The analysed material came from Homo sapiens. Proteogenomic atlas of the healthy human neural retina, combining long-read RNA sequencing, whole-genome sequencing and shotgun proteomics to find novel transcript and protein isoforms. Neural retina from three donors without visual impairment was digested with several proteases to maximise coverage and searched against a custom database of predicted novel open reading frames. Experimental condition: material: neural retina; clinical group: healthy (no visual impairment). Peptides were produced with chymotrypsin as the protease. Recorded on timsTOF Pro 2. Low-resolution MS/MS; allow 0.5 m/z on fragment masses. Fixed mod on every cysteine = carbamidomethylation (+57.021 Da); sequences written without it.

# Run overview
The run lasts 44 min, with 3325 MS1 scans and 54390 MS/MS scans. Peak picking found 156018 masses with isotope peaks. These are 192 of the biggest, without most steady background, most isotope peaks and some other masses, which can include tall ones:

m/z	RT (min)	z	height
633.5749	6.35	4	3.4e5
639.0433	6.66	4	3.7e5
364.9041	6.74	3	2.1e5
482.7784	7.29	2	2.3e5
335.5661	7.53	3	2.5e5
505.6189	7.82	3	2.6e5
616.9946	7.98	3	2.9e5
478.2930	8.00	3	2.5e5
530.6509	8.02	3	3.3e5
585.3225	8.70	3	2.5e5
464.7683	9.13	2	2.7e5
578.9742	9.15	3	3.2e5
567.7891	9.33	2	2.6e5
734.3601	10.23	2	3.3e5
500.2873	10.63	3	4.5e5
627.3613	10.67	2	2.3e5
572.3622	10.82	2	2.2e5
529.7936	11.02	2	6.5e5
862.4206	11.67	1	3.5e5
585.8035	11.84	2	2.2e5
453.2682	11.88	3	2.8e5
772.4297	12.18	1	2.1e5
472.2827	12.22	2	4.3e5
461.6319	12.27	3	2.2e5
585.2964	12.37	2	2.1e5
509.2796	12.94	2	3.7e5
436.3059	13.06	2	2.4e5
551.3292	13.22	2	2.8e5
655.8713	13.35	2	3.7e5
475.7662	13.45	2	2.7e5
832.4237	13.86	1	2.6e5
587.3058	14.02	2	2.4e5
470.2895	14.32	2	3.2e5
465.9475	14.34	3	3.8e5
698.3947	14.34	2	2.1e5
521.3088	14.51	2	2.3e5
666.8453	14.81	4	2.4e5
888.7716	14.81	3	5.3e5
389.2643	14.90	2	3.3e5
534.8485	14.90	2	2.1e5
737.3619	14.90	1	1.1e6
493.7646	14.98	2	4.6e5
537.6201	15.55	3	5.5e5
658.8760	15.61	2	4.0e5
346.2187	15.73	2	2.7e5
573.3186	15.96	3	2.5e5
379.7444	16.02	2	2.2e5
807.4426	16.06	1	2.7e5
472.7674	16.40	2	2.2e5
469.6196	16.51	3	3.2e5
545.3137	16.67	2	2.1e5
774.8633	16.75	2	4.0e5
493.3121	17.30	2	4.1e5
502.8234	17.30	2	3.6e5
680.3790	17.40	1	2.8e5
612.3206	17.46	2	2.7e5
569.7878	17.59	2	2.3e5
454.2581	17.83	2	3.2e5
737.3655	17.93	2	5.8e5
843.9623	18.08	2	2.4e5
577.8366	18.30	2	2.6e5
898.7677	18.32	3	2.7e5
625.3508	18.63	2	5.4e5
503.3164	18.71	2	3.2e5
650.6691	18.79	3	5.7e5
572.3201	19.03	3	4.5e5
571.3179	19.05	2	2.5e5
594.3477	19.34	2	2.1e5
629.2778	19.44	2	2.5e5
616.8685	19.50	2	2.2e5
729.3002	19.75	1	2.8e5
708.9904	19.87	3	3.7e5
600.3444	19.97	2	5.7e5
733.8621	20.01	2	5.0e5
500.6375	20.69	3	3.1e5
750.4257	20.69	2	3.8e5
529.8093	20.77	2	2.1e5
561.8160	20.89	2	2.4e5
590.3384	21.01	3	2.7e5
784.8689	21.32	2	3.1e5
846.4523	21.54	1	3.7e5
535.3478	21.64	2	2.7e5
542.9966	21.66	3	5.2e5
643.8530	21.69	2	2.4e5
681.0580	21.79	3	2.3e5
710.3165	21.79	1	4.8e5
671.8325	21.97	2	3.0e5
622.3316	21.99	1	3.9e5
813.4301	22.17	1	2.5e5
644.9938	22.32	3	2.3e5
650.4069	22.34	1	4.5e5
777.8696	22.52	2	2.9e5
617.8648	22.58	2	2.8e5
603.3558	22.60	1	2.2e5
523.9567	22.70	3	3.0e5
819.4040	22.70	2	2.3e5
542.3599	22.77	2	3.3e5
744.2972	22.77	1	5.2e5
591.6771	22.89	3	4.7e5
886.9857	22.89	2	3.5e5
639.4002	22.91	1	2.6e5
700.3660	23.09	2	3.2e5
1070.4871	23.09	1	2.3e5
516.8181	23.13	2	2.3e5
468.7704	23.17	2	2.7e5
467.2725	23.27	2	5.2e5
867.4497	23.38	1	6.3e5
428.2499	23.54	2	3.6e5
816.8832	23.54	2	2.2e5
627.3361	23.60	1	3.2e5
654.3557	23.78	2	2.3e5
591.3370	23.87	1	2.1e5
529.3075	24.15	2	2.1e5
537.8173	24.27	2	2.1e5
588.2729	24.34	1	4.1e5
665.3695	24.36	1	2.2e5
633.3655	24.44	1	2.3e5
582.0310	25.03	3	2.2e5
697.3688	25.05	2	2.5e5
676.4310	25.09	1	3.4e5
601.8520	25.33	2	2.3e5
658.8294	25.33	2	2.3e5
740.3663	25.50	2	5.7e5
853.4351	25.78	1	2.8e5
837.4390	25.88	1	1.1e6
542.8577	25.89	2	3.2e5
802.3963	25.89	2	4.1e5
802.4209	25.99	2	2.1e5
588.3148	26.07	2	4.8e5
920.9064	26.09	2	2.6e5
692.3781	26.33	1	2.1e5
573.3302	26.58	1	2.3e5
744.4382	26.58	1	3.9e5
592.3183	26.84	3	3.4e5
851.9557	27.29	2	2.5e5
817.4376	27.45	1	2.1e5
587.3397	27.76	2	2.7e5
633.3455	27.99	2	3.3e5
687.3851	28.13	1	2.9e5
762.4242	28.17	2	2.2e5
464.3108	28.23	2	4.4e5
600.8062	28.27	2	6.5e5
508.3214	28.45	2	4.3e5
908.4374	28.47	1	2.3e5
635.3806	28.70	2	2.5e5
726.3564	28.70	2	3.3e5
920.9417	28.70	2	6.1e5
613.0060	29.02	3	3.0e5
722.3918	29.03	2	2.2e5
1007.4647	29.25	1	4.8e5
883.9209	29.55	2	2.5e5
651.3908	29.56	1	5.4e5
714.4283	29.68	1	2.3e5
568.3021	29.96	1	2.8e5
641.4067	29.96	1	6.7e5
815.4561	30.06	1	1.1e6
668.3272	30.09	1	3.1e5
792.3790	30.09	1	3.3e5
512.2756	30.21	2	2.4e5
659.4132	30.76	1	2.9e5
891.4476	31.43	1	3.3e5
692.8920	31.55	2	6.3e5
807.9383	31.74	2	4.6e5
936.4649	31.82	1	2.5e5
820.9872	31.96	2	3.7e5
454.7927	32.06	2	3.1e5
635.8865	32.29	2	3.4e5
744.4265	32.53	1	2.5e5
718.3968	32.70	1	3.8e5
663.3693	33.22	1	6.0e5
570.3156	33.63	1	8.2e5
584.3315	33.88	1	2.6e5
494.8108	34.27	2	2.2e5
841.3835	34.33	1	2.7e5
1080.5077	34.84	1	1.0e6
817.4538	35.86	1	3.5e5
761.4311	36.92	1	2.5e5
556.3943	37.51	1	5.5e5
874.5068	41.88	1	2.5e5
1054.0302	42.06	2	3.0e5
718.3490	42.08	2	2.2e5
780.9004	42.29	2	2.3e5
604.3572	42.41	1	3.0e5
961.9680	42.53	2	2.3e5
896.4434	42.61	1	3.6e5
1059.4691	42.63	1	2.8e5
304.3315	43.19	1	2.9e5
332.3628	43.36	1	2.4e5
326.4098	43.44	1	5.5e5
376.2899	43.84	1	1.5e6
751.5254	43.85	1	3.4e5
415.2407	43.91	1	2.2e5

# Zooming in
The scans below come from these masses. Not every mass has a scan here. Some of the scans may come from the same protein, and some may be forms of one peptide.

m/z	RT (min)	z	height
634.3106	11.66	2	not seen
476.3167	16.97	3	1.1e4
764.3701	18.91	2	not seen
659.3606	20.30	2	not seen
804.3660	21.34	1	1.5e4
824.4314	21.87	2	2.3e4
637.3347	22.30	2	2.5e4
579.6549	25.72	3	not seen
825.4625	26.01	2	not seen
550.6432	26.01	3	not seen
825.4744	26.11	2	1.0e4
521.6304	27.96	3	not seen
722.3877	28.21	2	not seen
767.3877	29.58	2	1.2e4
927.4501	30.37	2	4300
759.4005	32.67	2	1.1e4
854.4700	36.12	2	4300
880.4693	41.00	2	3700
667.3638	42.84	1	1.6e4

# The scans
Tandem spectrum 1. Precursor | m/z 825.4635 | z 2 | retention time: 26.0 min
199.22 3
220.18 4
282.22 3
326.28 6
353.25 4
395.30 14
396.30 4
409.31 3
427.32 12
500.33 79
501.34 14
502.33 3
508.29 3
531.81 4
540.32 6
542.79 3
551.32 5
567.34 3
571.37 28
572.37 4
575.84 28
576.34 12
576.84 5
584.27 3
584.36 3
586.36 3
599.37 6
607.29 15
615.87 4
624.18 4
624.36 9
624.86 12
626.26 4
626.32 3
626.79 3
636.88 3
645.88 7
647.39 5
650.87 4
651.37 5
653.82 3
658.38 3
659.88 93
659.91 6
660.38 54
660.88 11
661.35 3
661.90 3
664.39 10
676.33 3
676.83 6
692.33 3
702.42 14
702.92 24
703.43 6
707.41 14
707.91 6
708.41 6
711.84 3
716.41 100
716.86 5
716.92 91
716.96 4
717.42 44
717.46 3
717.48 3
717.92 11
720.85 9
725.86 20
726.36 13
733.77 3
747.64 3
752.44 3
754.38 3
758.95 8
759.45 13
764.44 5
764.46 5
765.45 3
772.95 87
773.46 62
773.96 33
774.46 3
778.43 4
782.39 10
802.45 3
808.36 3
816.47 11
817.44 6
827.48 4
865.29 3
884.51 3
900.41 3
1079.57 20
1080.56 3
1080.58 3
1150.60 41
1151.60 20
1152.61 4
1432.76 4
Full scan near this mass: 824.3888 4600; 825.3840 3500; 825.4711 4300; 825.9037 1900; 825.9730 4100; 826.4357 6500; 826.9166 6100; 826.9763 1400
Assignment: KAVDHINSTIAPALIS
Reliability: 0.99
Alternative assignments: none in contention
From: Gamma-enolase (ENO2, P09104)
Peaks accounted for: 282.22 (b3-NH3), 500.33 (y5), 501.34 (y5 M+1), 551.32 (b5), 571.37 (y6), 572.37 (y6 M+1), 575.84 (b11++), 624.36 (b12++), 647.39 (b6-NH3), 659.88 (b13++), 664.39 (b6), 716.41 (b14++), 725.86 (y14++), 772.95 (b15++), 778.43 (b7), 816.47 (parent-H2O++), 1079.57 (b10), 1080.56 (b10 M+1), 1150.60 (b11), 1151.60 (b11 M+1), 1432.76 (y14-H2O)

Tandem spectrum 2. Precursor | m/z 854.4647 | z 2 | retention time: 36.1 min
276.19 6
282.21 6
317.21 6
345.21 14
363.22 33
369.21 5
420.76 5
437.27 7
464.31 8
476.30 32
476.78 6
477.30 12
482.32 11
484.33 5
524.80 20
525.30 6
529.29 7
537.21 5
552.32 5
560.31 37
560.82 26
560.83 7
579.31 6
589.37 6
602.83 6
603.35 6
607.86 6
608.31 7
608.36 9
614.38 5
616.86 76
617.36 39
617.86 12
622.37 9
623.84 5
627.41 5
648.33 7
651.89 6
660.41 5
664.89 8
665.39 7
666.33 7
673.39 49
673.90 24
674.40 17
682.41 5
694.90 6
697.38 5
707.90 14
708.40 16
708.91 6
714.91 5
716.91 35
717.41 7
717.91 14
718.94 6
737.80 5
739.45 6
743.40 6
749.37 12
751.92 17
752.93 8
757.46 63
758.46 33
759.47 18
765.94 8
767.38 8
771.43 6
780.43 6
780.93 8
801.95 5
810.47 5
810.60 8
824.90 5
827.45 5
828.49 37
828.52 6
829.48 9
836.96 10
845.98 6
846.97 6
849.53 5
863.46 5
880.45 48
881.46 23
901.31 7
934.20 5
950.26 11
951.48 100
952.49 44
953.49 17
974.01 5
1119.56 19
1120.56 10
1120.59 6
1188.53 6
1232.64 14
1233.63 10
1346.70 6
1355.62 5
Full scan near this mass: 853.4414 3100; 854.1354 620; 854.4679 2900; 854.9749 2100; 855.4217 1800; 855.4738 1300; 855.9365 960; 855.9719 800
Assignment: VDHINSTIAPALISSGL
Reliability: 0.99
Alternative assignments: none in contention
From: Gamma-enolase (ENO2, P09104)
Peaks accounted for: 276.19 (y3), 345.21 (y4-H2O), 363.22 (y4), 437.27 (a4), 476.30 (y5), 524.80 (b10++), 560.31 (b11++), 579.31 (b5), 589.37 (y6), 616.86 (b12++), 648.33 (b6-H2O), 660.41 (y7), 666.33 (b6), 673.39 (b13++), 716.91 (b14++), 749.37 (b7-H2O), 757.46 (y8), 758.46 (y8 M+1), 767.38 (b7), 810.47 (y9-H2O), 828.49 (y9), 863.46 (b8-NH3), 880.45 (b8), 881.46 (b8 M+1), 951.48 (b9), 952.49 (b9 M+1), 1119.56 (b11), 1120.56 (b11 M+1), 1232.64 (b12), 1233.63 (b12 M+1)

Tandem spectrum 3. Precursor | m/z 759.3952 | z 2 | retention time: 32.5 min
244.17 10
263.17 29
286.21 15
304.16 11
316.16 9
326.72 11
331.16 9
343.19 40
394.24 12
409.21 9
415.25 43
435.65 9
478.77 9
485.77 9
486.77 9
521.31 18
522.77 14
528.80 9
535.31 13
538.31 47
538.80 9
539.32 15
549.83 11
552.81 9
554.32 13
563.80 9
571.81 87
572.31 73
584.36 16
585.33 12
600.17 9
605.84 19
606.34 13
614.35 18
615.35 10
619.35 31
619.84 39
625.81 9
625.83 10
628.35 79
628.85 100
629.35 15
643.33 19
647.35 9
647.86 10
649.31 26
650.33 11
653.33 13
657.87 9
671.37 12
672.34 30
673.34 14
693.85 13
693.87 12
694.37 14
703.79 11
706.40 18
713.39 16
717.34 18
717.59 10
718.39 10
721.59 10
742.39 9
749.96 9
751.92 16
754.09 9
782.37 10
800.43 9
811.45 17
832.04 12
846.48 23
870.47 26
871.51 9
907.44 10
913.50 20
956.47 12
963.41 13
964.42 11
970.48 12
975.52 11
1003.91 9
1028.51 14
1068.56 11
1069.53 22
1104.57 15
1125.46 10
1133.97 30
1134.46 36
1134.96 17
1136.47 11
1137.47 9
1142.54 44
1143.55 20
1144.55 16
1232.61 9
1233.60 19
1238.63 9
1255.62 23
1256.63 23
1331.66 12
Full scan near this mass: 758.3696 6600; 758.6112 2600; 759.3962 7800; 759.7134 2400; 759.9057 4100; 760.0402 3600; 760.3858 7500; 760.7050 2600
Assignment: SVVEQEKLDNLML
Reliability: 0.99
Alternative assignments: none in contention
From: Gamma-enolase (ENO2, P09104)
Peaks accounted for: 263.17 (y2), 286.21 (b3), 415.25 (b4), 571.81 (b10++), 628.35 (b11++), 672.34 (b6), 673.34 (b6 M+1), 718.39 (y6), 782.37 (b7-H2O), 800.43 (b7), 846.48 (y7), 913.50 (b8), 975.52 (y8), 1028.51 (b9), 1142.54 (b10), 1143.55 (b10 M+1), 1232.61 (y10), 1238.63 (b11-NH3), 1255.62 (b11), 1256.63 (b11 M+1), 1331.66 (y11)

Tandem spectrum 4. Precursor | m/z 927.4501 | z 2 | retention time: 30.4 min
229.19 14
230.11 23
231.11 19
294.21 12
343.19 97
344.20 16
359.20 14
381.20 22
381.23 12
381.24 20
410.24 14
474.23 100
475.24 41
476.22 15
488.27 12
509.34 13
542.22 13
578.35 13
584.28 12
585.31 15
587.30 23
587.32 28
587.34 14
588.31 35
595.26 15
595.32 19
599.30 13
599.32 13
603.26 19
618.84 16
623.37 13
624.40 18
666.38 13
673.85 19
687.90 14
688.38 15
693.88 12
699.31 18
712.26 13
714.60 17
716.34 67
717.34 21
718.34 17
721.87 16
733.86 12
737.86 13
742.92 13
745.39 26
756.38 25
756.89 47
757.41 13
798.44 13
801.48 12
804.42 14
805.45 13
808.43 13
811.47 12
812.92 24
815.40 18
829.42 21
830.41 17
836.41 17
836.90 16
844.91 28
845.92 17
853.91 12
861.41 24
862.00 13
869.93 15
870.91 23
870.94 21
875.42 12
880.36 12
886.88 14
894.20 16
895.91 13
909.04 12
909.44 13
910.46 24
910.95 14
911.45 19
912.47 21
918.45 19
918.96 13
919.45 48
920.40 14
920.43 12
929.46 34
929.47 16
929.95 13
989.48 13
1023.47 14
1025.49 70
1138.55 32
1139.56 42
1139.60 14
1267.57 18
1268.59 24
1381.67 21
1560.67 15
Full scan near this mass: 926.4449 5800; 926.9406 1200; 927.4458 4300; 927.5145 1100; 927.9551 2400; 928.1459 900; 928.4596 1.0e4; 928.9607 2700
Assignment: DNLMLELDGTENKSKF
Reliability: 0.99
Alternative assignments: none in contention
From: Gamma-enolase (ENO2, P09104)
Peaks accounted for: 230.11 (b2), 294.21 (y2), 343.19 (b3), 381.20 (y3), 474.23 (b4), 475.24 (b4 M+1), 509.34 (y4), 587.32 (b5), 623.37 (y5), 688.38 (a6), 699.31 (b6-NH3), 716.34 (b6), 717.34 (b6 M+1), 756.38 (y13++), 801.48 (a7), 811.47 (b7-H2O), 812.92 (y14++), 829.42 (b7), 836.41 (y7-NH3), 869.93 (y15++), 910.46 (y8), 918.45 (parent-H2O++), 1025.49 (y9), 1138.55 (y10), 1267.57 (y11), 1560.67 (b14)

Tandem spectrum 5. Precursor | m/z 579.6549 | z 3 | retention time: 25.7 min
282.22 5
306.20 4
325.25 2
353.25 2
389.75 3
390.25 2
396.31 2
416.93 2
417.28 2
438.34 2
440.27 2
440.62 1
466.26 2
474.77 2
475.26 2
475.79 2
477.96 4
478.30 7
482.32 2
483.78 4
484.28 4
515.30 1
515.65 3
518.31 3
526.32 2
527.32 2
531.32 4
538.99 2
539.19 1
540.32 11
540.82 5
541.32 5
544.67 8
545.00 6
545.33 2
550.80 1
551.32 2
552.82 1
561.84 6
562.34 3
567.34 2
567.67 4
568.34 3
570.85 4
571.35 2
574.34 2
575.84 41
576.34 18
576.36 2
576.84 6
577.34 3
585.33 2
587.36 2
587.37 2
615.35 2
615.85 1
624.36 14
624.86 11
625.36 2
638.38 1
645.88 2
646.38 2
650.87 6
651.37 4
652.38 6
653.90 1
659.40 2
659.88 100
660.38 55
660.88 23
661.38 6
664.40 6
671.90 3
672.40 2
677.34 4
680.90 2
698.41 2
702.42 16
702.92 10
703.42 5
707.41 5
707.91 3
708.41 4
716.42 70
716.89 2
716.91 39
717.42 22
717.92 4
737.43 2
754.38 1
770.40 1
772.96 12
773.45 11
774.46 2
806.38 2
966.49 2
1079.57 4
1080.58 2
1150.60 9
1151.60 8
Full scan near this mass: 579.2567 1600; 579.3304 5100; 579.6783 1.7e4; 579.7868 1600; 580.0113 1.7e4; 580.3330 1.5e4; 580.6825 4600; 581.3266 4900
Relative to scan 1, the neutral mass is about 87.03 Da heavier. Shared peaks include scan 1's b6, b10, b11, b11++, b12++, b13++, b14++ and b15++. Moved by the same mass: that scan's y5 to 587.37 (y6 here).
Assignment: KAVDHINSTIAPALISS
Reliability: 0.99
Alternative assignments: none in contention
From: Gamma-enolase (ENO2, P09104)
Peaks accounted for: 282.22 (b3-NH3), 306.20 (y3), 483.78 (b9++), 540.32 (b10++), 544.67 (b16+++), 551.32 (b5), 575.84 (b11++), 587.37 (y6), 624.36 (b12++), 646.38 (b6-H2O), 659.88 (b13++), 664.40 (b6), 716.42 (b14++), 772.96 (b15++), 966.49 (b9), 1079.57 (b10), 1080.58 (b10 M+1), 1150.60 (b11), 1151.60 (b11 M+1)

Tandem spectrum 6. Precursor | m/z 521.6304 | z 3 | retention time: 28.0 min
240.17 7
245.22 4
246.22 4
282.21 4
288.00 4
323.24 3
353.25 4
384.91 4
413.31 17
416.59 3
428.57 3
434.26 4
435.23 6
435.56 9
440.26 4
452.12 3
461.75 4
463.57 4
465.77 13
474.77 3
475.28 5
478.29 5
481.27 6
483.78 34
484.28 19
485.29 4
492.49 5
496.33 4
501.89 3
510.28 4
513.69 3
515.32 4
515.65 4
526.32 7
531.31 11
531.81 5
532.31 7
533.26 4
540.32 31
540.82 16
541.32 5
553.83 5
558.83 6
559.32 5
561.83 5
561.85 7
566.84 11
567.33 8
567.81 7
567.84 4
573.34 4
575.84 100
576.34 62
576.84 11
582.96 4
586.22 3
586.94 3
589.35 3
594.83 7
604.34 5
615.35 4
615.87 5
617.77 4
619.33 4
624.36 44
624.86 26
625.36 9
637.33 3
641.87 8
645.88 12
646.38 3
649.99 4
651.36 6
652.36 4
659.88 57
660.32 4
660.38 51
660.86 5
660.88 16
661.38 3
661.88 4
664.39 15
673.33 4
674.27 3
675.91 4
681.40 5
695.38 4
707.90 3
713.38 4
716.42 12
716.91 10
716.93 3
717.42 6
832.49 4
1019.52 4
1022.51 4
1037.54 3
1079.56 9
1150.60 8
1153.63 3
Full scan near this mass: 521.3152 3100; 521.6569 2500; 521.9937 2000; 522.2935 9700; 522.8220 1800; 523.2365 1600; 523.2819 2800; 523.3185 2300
Compared with scan 1, this peptide measures about 87.04 Da lighter. The peaks in common include that scan's b6, b10, b11, b12++, b13++ and b14++. Moved by the same mass: scan 1's y5 to 413.31 (y4 here), y6 to 484.28 (y5 here).
Assignment: KAVDHINSTIAPALI
Reliability: 0.90
Alternative assignments: none in contention
From: Gamma-enolase (ENO2, P09104)
Peaks accounted for: 245.22 (y2), 282.21 (b3-NH3), 413.31 (y4), 483.78 (b9++), 484.28 (y5), 485.29 (y5 M+1), 531.31 (b10-H2O++), 540.32 (b10++), 624.36 (b12++), 646.38 (b6-H2O), 659.88 (b13++), 664.39 (b6), 716.42 (b14++), 1079.56 (b10), 1150.60 (b11)

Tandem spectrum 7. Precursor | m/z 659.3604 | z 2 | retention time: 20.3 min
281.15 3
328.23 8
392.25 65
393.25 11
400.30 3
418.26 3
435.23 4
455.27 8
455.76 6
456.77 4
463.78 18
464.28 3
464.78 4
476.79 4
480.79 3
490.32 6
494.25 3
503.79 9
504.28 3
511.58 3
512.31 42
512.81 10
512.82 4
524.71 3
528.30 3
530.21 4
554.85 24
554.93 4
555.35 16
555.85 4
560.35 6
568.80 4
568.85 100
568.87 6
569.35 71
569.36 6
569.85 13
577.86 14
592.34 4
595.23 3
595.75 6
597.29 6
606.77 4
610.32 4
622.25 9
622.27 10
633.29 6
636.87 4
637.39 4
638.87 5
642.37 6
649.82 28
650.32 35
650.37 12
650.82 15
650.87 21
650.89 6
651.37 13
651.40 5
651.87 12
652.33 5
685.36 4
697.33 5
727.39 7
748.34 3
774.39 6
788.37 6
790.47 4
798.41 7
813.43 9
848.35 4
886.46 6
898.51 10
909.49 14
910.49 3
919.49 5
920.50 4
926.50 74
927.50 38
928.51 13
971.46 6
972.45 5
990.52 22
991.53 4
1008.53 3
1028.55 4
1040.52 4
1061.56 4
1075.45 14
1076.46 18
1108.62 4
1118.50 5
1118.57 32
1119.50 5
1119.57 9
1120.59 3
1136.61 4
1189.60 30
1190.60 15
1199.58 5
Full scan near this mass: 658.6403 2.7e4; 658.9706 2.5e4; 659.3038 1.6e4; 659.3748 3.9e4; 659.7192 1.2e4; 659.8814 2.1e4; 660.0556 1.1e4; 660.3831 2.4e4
Assignment: KAGAAERELPLY
Reliability: 0.99
Alternative assignments: none in contention
From: Gamma-enolase (ENO2, P09104)
Peaks accounted for: 328.23 (b4), 392.25 (y3), 393.25 (y3 M+1), 463.78 (b9++), 512.31 (b10++), 528.30 (b6), 568.85 (b11++), 650.32 (parent-H2O++), 790.47 (y6), 813.43 (b8), 898.51 (a9), 909.49 (b9-NH3), 910.49 (b9-NH3 M+1), 919.49 (y7), 926.50 (b9), 927.50 (b9 M+1), 990.52 (y8), 991.53 (y8 M+1), 1061.56 (y9), 1108.62 (a11), 1118.57 (y10), 1119.50 (y10 M+1), 1136.61 (b11), 1189.60 (y11), 1190.60 (y11 M+1)

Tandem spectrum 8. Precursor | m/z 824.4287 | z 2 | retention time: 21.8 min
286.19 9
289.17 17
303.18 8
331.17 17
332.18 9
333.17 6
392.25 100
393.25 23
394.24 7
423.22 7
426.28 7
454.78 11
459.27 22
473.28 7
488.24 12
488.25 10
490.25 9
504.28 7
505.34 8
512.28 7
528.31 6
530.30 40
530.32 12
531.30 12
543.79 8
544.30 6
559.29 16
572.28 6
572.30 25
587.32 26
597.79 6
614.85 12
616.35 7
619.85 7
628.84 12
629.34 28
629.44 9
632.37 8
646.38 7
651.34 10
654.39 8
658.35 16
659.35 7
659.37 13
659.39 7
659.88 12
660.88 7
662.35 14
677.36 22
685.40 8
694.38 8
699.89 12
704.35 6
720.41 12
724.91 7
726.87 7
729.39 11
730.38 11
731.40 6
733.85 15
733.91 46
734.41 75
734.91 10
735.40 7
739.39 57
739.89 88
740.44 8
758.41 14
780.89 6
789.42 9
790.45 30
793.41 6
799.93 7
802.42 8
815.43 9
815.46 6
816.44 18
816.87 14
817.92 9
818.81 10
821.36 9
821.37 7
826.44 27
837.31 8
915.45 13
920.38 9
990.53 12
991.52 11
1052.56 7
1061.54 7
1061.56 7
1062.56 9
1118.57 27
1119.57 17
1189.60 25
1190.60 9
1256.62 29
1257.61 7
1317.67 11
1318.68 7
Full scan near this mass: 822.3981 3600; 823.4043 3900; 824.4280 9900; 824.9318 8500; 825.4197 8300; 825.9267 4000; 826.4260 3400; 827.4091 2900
Relative to scan 7, this peptide measures about 330.14 Da heavier. Shared peaks include scan 7's y3, y6, y8, y9, y10 and y11. Shifted by that mass, divided by the ion's charge: scan 7's b4 to 658.35 (b7 here), b9 to 1256.62 (b12 here), b11++ to 733.91 (b14++ here).
Assignment: AVCKAGAAERELPLY
Reliability: 0.99
Alternative assignments: none in contention
From: Gamma-enolase (ENO2, P09104)
Peaks accounted for: 303.18 (a3), 331.17 (b3), 392.25 (y3), 393.25 (y3 M+1), 459.27 (b4), 505.34 (y4), 512.28 (b5-H2O), 530.30 (b5), 559.29 (a6), 587.32 (b6), 616.35 (y5-H2O), 658.35 (b7), 729.39 (b8), 733.91 (b14++), 739.39 (y13++), 790.45 (y6), 815.43 (parent-H2O++), 990.53 (y8), 1061.56 (y9), 1118.57 (y10), 1119.57 (y10 M+1), 1189.60 (y11), 1190.60 (y11 M+1), 1256.62 (b12), 1257.61 (b12 M+1), 1317.67 (y12), 1318.68 (y12 M+1)

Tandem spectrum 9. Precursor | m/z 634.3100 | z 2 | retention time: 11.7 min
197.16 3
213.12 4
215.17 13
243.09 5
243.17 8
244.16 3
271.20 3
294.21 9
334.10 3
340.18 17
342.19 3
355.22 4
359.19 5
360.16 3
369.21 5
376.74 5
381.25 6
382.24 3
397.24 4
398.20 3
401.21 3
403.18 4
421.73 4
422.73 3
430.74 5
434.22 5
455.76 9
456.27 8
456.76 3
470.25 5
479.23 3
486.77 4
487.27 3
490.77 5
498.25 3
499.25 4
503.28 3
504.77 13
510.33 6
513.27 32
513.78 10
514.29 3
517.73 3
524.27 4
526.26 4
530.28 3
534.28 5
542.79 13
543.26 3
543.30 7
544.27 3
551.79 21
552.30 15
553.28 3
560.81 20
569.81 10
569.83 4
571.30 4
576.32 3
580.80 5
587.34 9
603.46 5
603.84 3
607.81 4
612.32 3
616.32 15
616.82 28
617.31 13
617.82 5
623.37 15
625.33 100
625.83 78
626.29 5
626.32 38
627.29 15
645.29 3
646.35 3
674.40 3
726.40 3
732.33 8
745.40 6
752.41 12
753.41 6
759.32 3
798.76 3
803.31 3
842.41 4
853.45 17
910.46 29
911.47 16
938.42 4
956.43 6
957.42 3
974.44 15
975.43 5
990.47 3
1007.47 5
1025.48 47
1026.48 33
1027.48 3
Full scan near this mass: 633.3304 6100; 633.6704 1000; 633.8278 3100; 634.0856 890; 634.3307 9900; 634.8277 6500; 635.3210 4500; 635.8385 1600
Against scan 4, the neutral mass is about 586.28 Da lighter. Recurring here: scan 4's y2, y3, y5, y8 and y9. Moved by the same mass: scan 4's b7 to 243.17 (b2 here), b14 to 974.44 (b9 here).
Assignment: ELDGTENKSKF
Reliability: 0.99
Alternative assignments: none in contention
From: Gamma-enolase (ENO2, P09104) (or a close relative)
Peaks accounted for: 215.17 (a2), 243.17 (b2), 294.21 (y2), 340.18 (b3-H2O), 381.25 (y3), 397.24 (b4-H2O), 455.76 (y8++), 498.25 (b5-H2O), 513.27 (y9++), 551.79 (b10++), 560.81 (y10-H2O++), 569.81 (y10++), 623.37 (y5), 625.33 (parent-H2O++), 645.29 (b6), 752.41 (y6), 753.41 (y6 M+1), 759.32 (b7), 853.45 (y7), 910.46 (y8), 911.47 (y8 M+1), 956.43 (b9-H2O), 974.44 (b9), 975.43 (b9 M+1), 1007.47 (y9-H2O), 1025.48 (y9), 1026.48 (y9 M+1)

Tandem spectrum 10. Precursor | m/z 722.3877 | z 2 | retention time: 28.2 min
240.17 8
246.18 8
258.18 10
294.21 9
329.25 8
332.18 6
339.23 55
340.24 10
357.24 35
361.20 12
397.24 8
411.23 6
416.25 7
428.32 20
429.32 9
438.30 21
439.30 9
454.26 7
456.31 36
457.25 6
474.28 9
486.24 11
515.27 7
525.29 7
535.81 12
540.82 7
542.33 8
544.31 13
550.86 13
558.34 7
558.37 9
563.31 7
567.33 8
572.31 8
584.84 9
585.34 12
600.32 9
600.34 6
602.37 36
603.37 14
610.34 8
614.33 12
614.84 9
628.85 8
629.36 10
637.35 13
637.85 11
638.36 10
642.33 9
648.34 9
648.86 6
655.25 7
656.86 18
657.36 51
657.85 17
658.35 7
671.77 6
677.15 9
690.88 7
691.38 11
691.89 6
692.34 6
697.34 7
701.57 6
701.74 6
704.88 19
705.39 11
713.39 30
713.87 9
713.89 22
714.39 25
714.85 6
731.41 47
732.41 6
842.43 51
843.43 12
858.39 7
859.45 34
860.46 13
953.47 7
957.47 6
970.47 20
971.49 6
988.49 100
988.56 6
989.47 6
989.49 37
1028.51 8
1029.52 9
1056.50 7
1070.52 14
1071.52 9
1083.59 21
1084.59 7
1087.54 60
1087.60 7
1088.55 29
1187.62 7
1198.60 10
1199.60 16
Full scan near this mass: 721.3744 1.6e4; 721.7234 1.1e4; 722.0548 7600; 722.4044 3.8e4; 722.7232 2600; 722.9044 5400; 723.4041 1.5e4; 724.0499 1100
Assignment: GLSVVEQEKLDNL
Reliability: 0.99
Alternative assignments: none in contention
From: Gamma-enolase (ENO2, P09104)
Peaks accounted for: 240.17 (b3-H2O), 246.18 (y2), 258.18 (b3), 329.25 (a4), 339.23 (b4-H2O), 357.24 (b4), 361.20 (y3), 428.32 (a5), 438.30 (b5-H2O), 456.31 (b5), 474.28 (y4), 544.31 (y9++), 567.33 (b6-H2O), 585.34 (b6), 602.37 (y5), 603.37 (y5 M+1), 637.35 (y11++), 731.41 (y6), 732.41 (y6 M+1), 842.43 (b8), 843.43 (b8 M+1), 859.45 (y7), 860.46 (y7 M+1), 953.47 (b9-NH3), 970.47 (b9), 988.49 (y8), 1070.52 (y9-NH3), 1071.52 (y9-NH3 M+1), 1083.59 (b10), 1084.59 (b10 M+1), 1087.54 (y9), 1198.60 (b11)

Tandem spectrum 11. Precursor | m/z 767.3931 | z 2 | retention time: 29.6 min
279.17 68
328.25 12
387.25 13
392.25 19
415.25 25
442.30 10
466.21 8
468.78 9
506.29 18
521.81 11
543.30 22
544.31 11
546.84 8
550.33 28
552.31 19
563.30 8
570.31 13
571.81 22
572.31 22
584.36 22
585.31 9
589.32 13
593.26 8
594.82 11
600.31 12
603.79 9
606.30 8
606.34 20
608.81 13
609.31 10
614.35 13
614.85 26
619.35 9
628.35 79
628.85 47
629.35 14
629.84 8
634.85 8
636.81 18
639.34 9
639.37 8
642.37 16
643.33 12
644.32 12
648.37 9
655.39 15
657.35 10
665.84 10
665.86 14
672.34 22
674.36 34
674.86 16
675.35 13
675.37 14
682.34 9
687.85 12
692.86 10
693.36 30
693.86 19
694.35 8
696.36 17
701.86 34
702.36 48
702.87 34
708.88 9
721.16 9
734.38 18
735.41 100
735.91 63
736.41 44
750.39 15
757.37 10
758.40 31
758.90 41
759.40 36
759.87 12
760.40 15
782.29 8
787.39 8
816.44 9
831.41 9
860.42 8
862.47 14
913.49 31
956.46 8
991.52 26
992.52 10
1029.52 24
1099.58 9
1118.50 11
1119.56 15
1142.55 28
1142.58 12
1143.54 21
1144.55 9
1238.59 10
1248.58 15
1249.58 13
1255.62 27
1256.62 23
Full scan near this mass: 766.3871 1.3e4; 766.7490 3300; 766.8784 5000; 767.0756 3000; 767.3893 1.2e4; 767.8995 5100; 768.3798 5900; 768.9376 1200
Relative to scan 3, this peptide measures about 16.00 Da heavier. Shared peaks include that scan's b4, b6, b8, b10, b11 and b11++. Moved by the same mass: that scan's y2 to 279.17, y6 to 734.38, y7 to 862.47, y8 to 991.52, y10 to 1248.58.
Assignment: SVVEQEKLDNLM[Oxidation]L
Reliability: 0.99
Alternative assignments: none in contention
From: Gamma-enolase (ENO2, P09104)
Peaks accounted for: 279.17 (y2), 387.25 (a4), 392.25 (y3), 415.25 (b4), 506.29 (y4), 543.30 (b5), 628.35 (b11++), 672.34 (b6), 674.36 (y11++), 701.86 (b12++), 734.38 (y6), 758.40 (parent-H2O++), 862.47 (y7), 913.49 (b8), 991.52 (y8), 992.52 (y8 M+1), 1119.56 (y9), 1142.55 (b10), 1238.59 (b11-NH3), 1248.58 (y10), 1249.58 (y10 M+1), 1255.62 (b11), 1256.62 (b11 M+1)

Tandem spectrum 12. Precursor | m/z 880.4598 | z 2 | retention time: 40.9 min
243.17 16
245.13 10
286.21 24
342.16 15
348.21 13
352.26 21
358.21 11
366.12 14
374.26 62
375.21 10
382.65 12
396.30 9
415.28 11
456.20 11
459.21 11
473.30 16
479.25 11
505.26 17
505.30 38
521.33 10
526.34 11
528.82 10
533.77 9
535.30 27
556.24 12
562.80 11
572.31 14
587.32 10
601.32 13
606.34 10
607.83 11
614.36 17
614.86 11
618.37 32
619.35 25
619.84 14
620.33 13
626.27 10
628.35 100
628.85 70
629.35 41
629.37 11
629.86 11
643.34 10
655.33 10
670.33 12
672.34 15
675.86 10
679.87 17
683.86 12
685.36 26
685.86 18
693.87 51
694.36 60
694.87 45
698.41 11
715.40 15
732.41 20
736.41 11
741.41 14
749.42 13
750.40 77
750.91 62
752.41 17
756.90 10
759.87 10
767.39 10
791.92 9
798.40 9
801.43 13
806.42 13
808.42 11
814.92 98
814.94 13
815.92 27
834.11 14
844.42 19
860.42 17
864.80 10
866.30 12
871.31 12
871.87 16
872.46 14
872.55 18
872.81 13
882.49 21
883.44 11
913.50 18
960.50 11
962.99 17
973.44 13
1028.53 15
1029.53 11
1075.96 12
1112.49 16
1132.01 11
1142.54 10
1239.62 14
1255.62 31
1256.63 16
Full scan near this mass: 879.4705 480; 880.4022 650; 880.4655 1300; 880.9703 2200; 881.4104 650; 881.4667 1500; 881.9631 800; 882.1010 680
Against scan 3, the neutral mass is about 242.13 Da heavier. The peaks in common include that scan's b3, b4, b6, b8, b9, b10, b11 and b11++. Shifted by that mass: that scan's y2 to 505.30 (y4 here), y6 to 960.50 (y8 here).
Assignment: SVVEQEKLDNLMLEL
Reliability: 0.99
Alternative assignments: none in contention
From: Gamma-enolase (ENO2, P09104)
Peaks accounted for: 243.17 (y2-H2O), 286.21 (b3), 374.26 (y3), 375.21 (y3 M+1), 415.28 (b4), 505.30 (y4), 526.34 (b5-NH3), 618.37 (y5), 628.35 (b11++), 655.33 (b6-NH3), 672.34 (b6), 693.87 (b12++), 715.40 (y6-NH3), 732.41 (y6), 750.40 (b13++), 814.92 (b14++), 913.50 (b8), 960.50 (y8), 1028.53 (b9), 1029.53 (b9 M+1), 1142.54 (b10), 1255.62 (b11), 1256.63 (b11 M+1)

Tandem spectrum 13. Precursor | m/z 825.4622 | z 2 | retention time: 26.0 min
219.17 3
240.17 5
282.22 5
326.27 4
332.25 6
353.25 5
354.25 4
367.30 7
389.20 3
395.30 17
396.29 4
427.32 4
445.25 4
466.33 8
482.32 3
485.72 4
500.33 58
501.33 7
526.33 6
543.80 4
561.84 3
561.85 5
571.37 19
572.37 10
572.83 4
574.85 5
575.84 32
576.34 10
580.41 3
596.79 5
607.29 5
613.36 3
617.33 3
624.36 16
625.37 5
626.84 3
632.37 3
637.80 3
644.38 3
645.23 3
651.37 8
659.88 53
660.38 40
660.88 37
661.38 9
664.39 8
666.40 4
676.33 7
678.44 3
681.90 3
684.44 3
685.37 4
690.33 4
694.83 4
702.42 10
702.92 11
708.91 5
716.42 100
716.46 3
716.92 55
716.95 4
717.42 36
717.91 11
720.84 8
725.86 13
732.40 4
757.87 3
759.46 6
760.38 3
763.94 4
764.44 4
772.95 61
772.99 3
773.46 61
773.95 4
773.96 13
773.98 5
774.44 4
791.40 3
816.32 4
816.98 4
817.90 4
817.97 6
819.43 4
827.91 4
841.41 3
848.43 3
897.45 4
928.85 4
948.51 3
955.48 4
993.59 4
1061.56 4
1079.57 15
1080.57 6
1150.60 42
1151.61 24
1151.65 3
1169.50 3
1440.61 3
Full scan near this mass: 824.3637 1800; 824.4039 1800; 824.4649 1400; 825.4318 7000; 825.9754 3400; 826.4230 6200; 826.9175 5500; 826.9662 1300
Same precursor as scan 1 and at about the same time. Recurring here: that scan's b11++, b12++, b13++, b14++, b15++, y5, y6 and y14++.
Assignment: KAVDHINSTIAPALIS
Reliability: 0.99
Alternative assignments: none in contention
From: Gamma-enolase (ENO2, P09104)
Peaks accounted for: 219.17 (y2), 282.22 (b3-NH3), 332.25 (y3), 482.32 (y5-H2O), 500.33 (y5), 501.33 (y5 M+1), 571.37 (y6), 575.84 (b11++), 624.36 (b12++), 659.88 (b13++), 664.39 (b6), 666.40 (y7-H2O), 676.33 (y13++), 684.44 (y7), 716.42 (b14++), 725.86 (y14++), 772.95 (b15++), 848.43 (b8-NH3), 948.51 (b9-H2O), 1061.56 (b10-H2O), 1079.57 (b10), 1080.57 (b10 M+1), 1150.60 (b11), 1151.61 (b11 M+1)

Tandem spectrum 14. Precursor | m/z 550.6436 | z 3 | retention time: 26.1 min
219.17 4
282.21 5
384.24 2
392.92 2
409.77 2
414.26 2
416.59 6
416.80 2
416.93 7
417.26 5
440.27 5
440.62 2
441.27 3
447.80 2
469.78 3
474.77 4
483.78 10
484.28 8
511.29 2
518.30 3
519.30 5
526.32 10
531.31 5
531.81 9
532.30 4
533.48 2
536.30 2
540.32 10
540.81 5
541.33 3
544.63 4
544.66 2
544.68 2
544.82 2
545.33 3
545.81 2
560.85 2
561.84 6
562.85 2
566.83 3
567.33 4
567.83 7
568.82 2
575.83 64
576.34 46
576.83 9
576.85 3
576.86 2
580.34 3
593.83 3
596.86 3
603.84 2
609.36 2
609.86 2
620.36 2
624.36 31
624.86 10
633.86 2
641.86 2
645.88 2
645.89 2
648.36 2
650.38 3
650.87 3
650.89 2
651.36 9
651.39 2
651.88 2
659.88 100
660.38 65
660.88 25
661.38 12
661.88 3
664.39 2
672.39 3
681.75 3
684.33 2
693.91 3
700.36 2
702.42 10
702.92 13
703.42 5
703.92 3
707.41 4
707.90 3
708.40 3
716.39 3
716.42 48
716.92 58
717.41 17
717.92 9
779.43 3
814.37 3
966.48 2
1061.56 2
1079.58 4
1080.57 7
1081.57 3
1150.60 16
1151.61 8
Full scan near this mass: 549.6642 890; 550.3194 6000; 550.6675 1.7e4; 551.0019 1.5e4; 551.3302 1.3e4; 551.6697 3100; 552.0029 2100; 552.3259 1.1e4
The same neutral mass as scan 13, in a different charge state and at about the same time. Shared peaks include scan 13's b6, b10, b11, b11++, b12++, b13++, b14++ and y2.
Assignment: KAVDHINSTIAPALIS
Reliability: 0.99
Alternative assignments: none in contention
From: Gamma-enolase (ENO2, P09104)
Peaks accounted for: 219.17 (y2), 414.26 (b4), 483.78 (b9++), 540.32 (b10++), 575.83 (b11++), 624.36 (b12++), 659.88 (b13++), 664.39 (b6), 716.42 (b14++), 966.48 (b9), 1079.58 (b10), 1150.60 (b11), 1151.61 (b11 M+1)

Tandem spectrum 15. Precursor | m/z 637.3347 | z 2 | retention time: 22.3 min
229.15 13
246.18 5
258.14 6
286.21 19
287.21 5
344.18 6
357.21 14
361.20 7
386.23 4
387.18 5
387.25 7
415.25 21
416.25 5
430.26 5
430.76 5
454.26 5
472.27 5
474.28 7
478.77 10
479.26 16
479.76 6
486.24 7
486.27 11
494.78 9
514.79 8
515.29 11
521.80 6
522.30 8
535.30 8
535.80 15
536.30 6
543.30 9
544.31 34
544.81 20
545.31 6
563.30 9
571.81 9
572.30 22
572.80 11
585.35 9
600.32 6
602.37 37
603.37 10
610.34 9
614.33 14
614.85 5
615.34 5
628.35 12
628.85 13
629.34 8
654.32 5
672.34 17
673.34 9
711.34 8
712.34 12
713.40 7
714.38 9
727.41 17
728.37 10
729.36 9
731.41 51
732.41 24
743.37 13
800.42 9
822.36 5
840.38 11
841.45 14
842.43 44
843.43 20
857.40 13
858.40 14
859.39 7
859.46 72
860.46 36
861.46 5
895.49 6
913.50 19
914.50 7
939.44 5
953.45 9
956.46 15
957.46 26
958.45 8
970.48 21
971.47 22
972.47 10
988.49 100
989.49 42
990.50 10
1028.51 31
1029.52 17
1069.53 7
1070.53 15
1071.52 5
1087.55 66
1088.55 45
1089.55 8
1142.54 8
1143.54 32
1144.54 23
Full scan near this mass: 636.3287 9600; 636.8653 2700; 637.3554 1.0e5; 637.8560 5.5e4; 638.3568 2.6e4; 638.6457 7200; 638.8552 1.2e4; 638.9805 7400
Against scan 10, this peptide measures about 170.11 Da lighter. The peaks in common include scan 10's y3, y4, y5, y6, y7, y8, y9 and y9++. Shifted by that mass: scan 10's b5 to 286.21 (b3 here), b6 to 415.25 (b4 here), b8 to 672.34 (b6 here), b9 to 800.42 (b7 here), b10 to 913.50 (b8 here).
Assignment: SVVEQEKLDNL
Reliability: 0.99
Alternative assignments: none in contention
From: Gamma-enolase (ENO2, P09104)
Peaks accounted for: 229.15 (y2-NH3), 246.18 (y2), 258.14 (a3), 286.21 (b3), 344.18 (y3-NH3), 361.20 (y3), 387.25 (a4), 415.25 (b4), 416.25 (b4 M+1), 430.26 (y7++), 474.28 (y4), 494.78 (y8++), 543.30 (b5), 544.31 (y9++), 602.37 (y5), 603.37 (y5 M+1), 628.35 (parent-H2O++), 654.32 (b6-H2O), 672.34 (b6), 673.34 (b6 M+1), 714.38 (y6-NH3), 731.41 (y6), 732.41 (y6 M+1), 800.42 (b7), 841.45 (y7-H2O), 842.43 (y7-NH3), 843.43 (y7-NH3 M+1), 859.46 (y7), 860.46 (y7 M+1), 895.49 (b8-H2O), 913.50 (b8), 914.50 (b8 M+1), 970.48 (y8-H2O), 971.47 (y8-NH3), 972.47 (y8-NH3 M+1), 988.49 (y8), 989.49 (y8 M+1), 1028.51 (b9), 1029.52 (b9 M+1), 1069.53 (y9-H2O), 1070.53 (y9-NH3), 1071.52 (y9-NH3 M+1), 1087.55 (y9), 1088.55 (y9 M+1), 1142.54 (b10)

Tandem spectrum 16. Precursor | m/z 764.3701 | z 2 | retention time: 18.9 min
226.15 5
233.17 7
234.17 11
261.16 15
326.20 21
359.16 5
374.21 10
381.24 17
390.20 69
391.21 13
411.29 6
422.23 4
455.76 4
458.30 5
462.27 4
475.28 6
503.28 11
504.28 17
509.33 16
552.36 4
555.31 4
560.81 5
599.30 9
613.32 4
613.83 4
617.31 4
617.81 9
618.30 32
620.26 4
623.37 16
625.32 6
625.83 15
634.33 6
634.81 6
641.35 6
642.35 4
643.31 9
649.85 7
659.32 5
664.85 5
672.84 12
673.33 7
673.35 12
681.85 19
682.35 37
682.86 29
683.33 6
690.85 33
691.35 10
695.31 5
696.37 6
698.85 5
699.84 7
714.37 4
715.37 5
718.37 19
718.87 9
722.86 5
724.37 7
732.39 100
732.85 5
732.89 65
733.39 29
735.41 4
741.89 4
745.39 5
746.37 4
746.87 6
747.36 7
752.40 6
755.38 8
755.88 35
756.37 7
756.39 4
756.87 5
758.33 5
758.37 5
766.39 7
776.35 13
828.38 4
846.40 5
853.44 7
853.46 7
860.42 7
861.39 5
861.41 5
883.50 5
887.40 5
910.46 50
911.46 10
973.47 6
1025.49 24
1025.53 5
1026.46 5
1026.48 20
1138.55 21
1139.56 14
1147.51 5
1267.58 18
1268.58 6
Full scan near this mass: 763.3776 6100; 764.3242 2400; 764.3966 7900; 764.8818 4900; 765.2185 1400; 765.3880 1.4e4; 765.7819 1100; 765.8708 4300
Assignment: M[Oxidation]LELDGTENKSKF
Reliability: 0.50
Alternative assignments: M[Oxidation]IELDGTENKSKF (0.50)
The I/L forms fit the peaks equally well.
From: Gamma-enolase (ENO2, P09104) (or a close relative)
Fragments explained for the first candidate: 233.17 (a2), 261.16 (b2), 381.24 (y3), 390.20 (b3), 391.21 (b3 M+1), 455.76 (y8++), 475.28 (a4), 503.28 (b4), 504.28 (y9-H2O++), 509.33 (y4), 617.81 (b11++), 618.30 (b5), 623.37 (y5), 634.33 (y11++), 681.85 (b12++ or y12-H2O++), 690.85 (y12++), 735.41 (y6-NH3), 752.40 (y6), 758.37 (b7-H2O), 776.35 (b7), 853.44 (y7), 887.40 (b8-H2O), 910.46 (y8), 911.46 (y8 M+1), 1025.49 (y9), 1138.55 (y10), 1139.56 (y10 M+1), 1147.51 (b10), 1267.58 (y11), 1268.58 (y11 M+1)

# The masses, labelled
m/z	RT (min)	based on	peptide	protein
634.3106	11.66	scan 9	ELDGTENKSKF	ENO2 (or a close relative)
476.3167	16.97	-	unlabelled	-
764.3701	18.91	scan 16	M[Oxidation]LELDGTENKSKF (I or L uncertain)	ENO2 (or a close relative)
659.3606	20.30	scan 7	KAGAAERELPLY	ENO2
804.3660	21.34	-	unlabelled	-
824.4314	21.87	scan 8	AVCKAGAAERELPLY	ENO2
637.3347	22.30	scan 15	SVVEQEKLDNL	ENO2
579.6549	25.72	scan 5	KAVDHINSTIAPALISS	ENO2
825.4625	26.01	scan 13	KAVDHINSTIAPALIS	ENO2
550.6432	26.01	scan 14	KAVDHINSTIAPALIS	ENO2
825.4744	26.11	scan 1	KAVDHINSTIAPALIS	ENO2
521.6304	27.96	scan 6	KAVDHINSTIAPALI	ENO2
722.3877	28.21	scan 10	GLSVVEQEKLDNL	ENO2
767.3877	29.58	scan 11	SVVEQEKLDNLM[Oxidation]L	ENO2
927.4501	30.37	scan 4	DNLMLELDGTENKSKF	ENO2
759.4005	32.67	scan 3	SVVEQEKLDNLML	ENO2
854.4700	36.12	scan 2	VDHINSTIAPALISSGL	ENO2
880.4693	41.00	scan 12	SVVEQEKLDNLMLEL	ENO2
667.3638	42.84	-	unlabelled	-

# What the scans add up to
- Scans 1, 2, 3, 4, 5, 6, 7, 8, 9, 10, 11, 12, 13, 14, 15 and 16: 13 peptides of Gamma-enolase (ENO2, P09104). These scans cover residues 64-106 and 117-131 of its 434 residues. 2 of the peptides could also come from a close relative.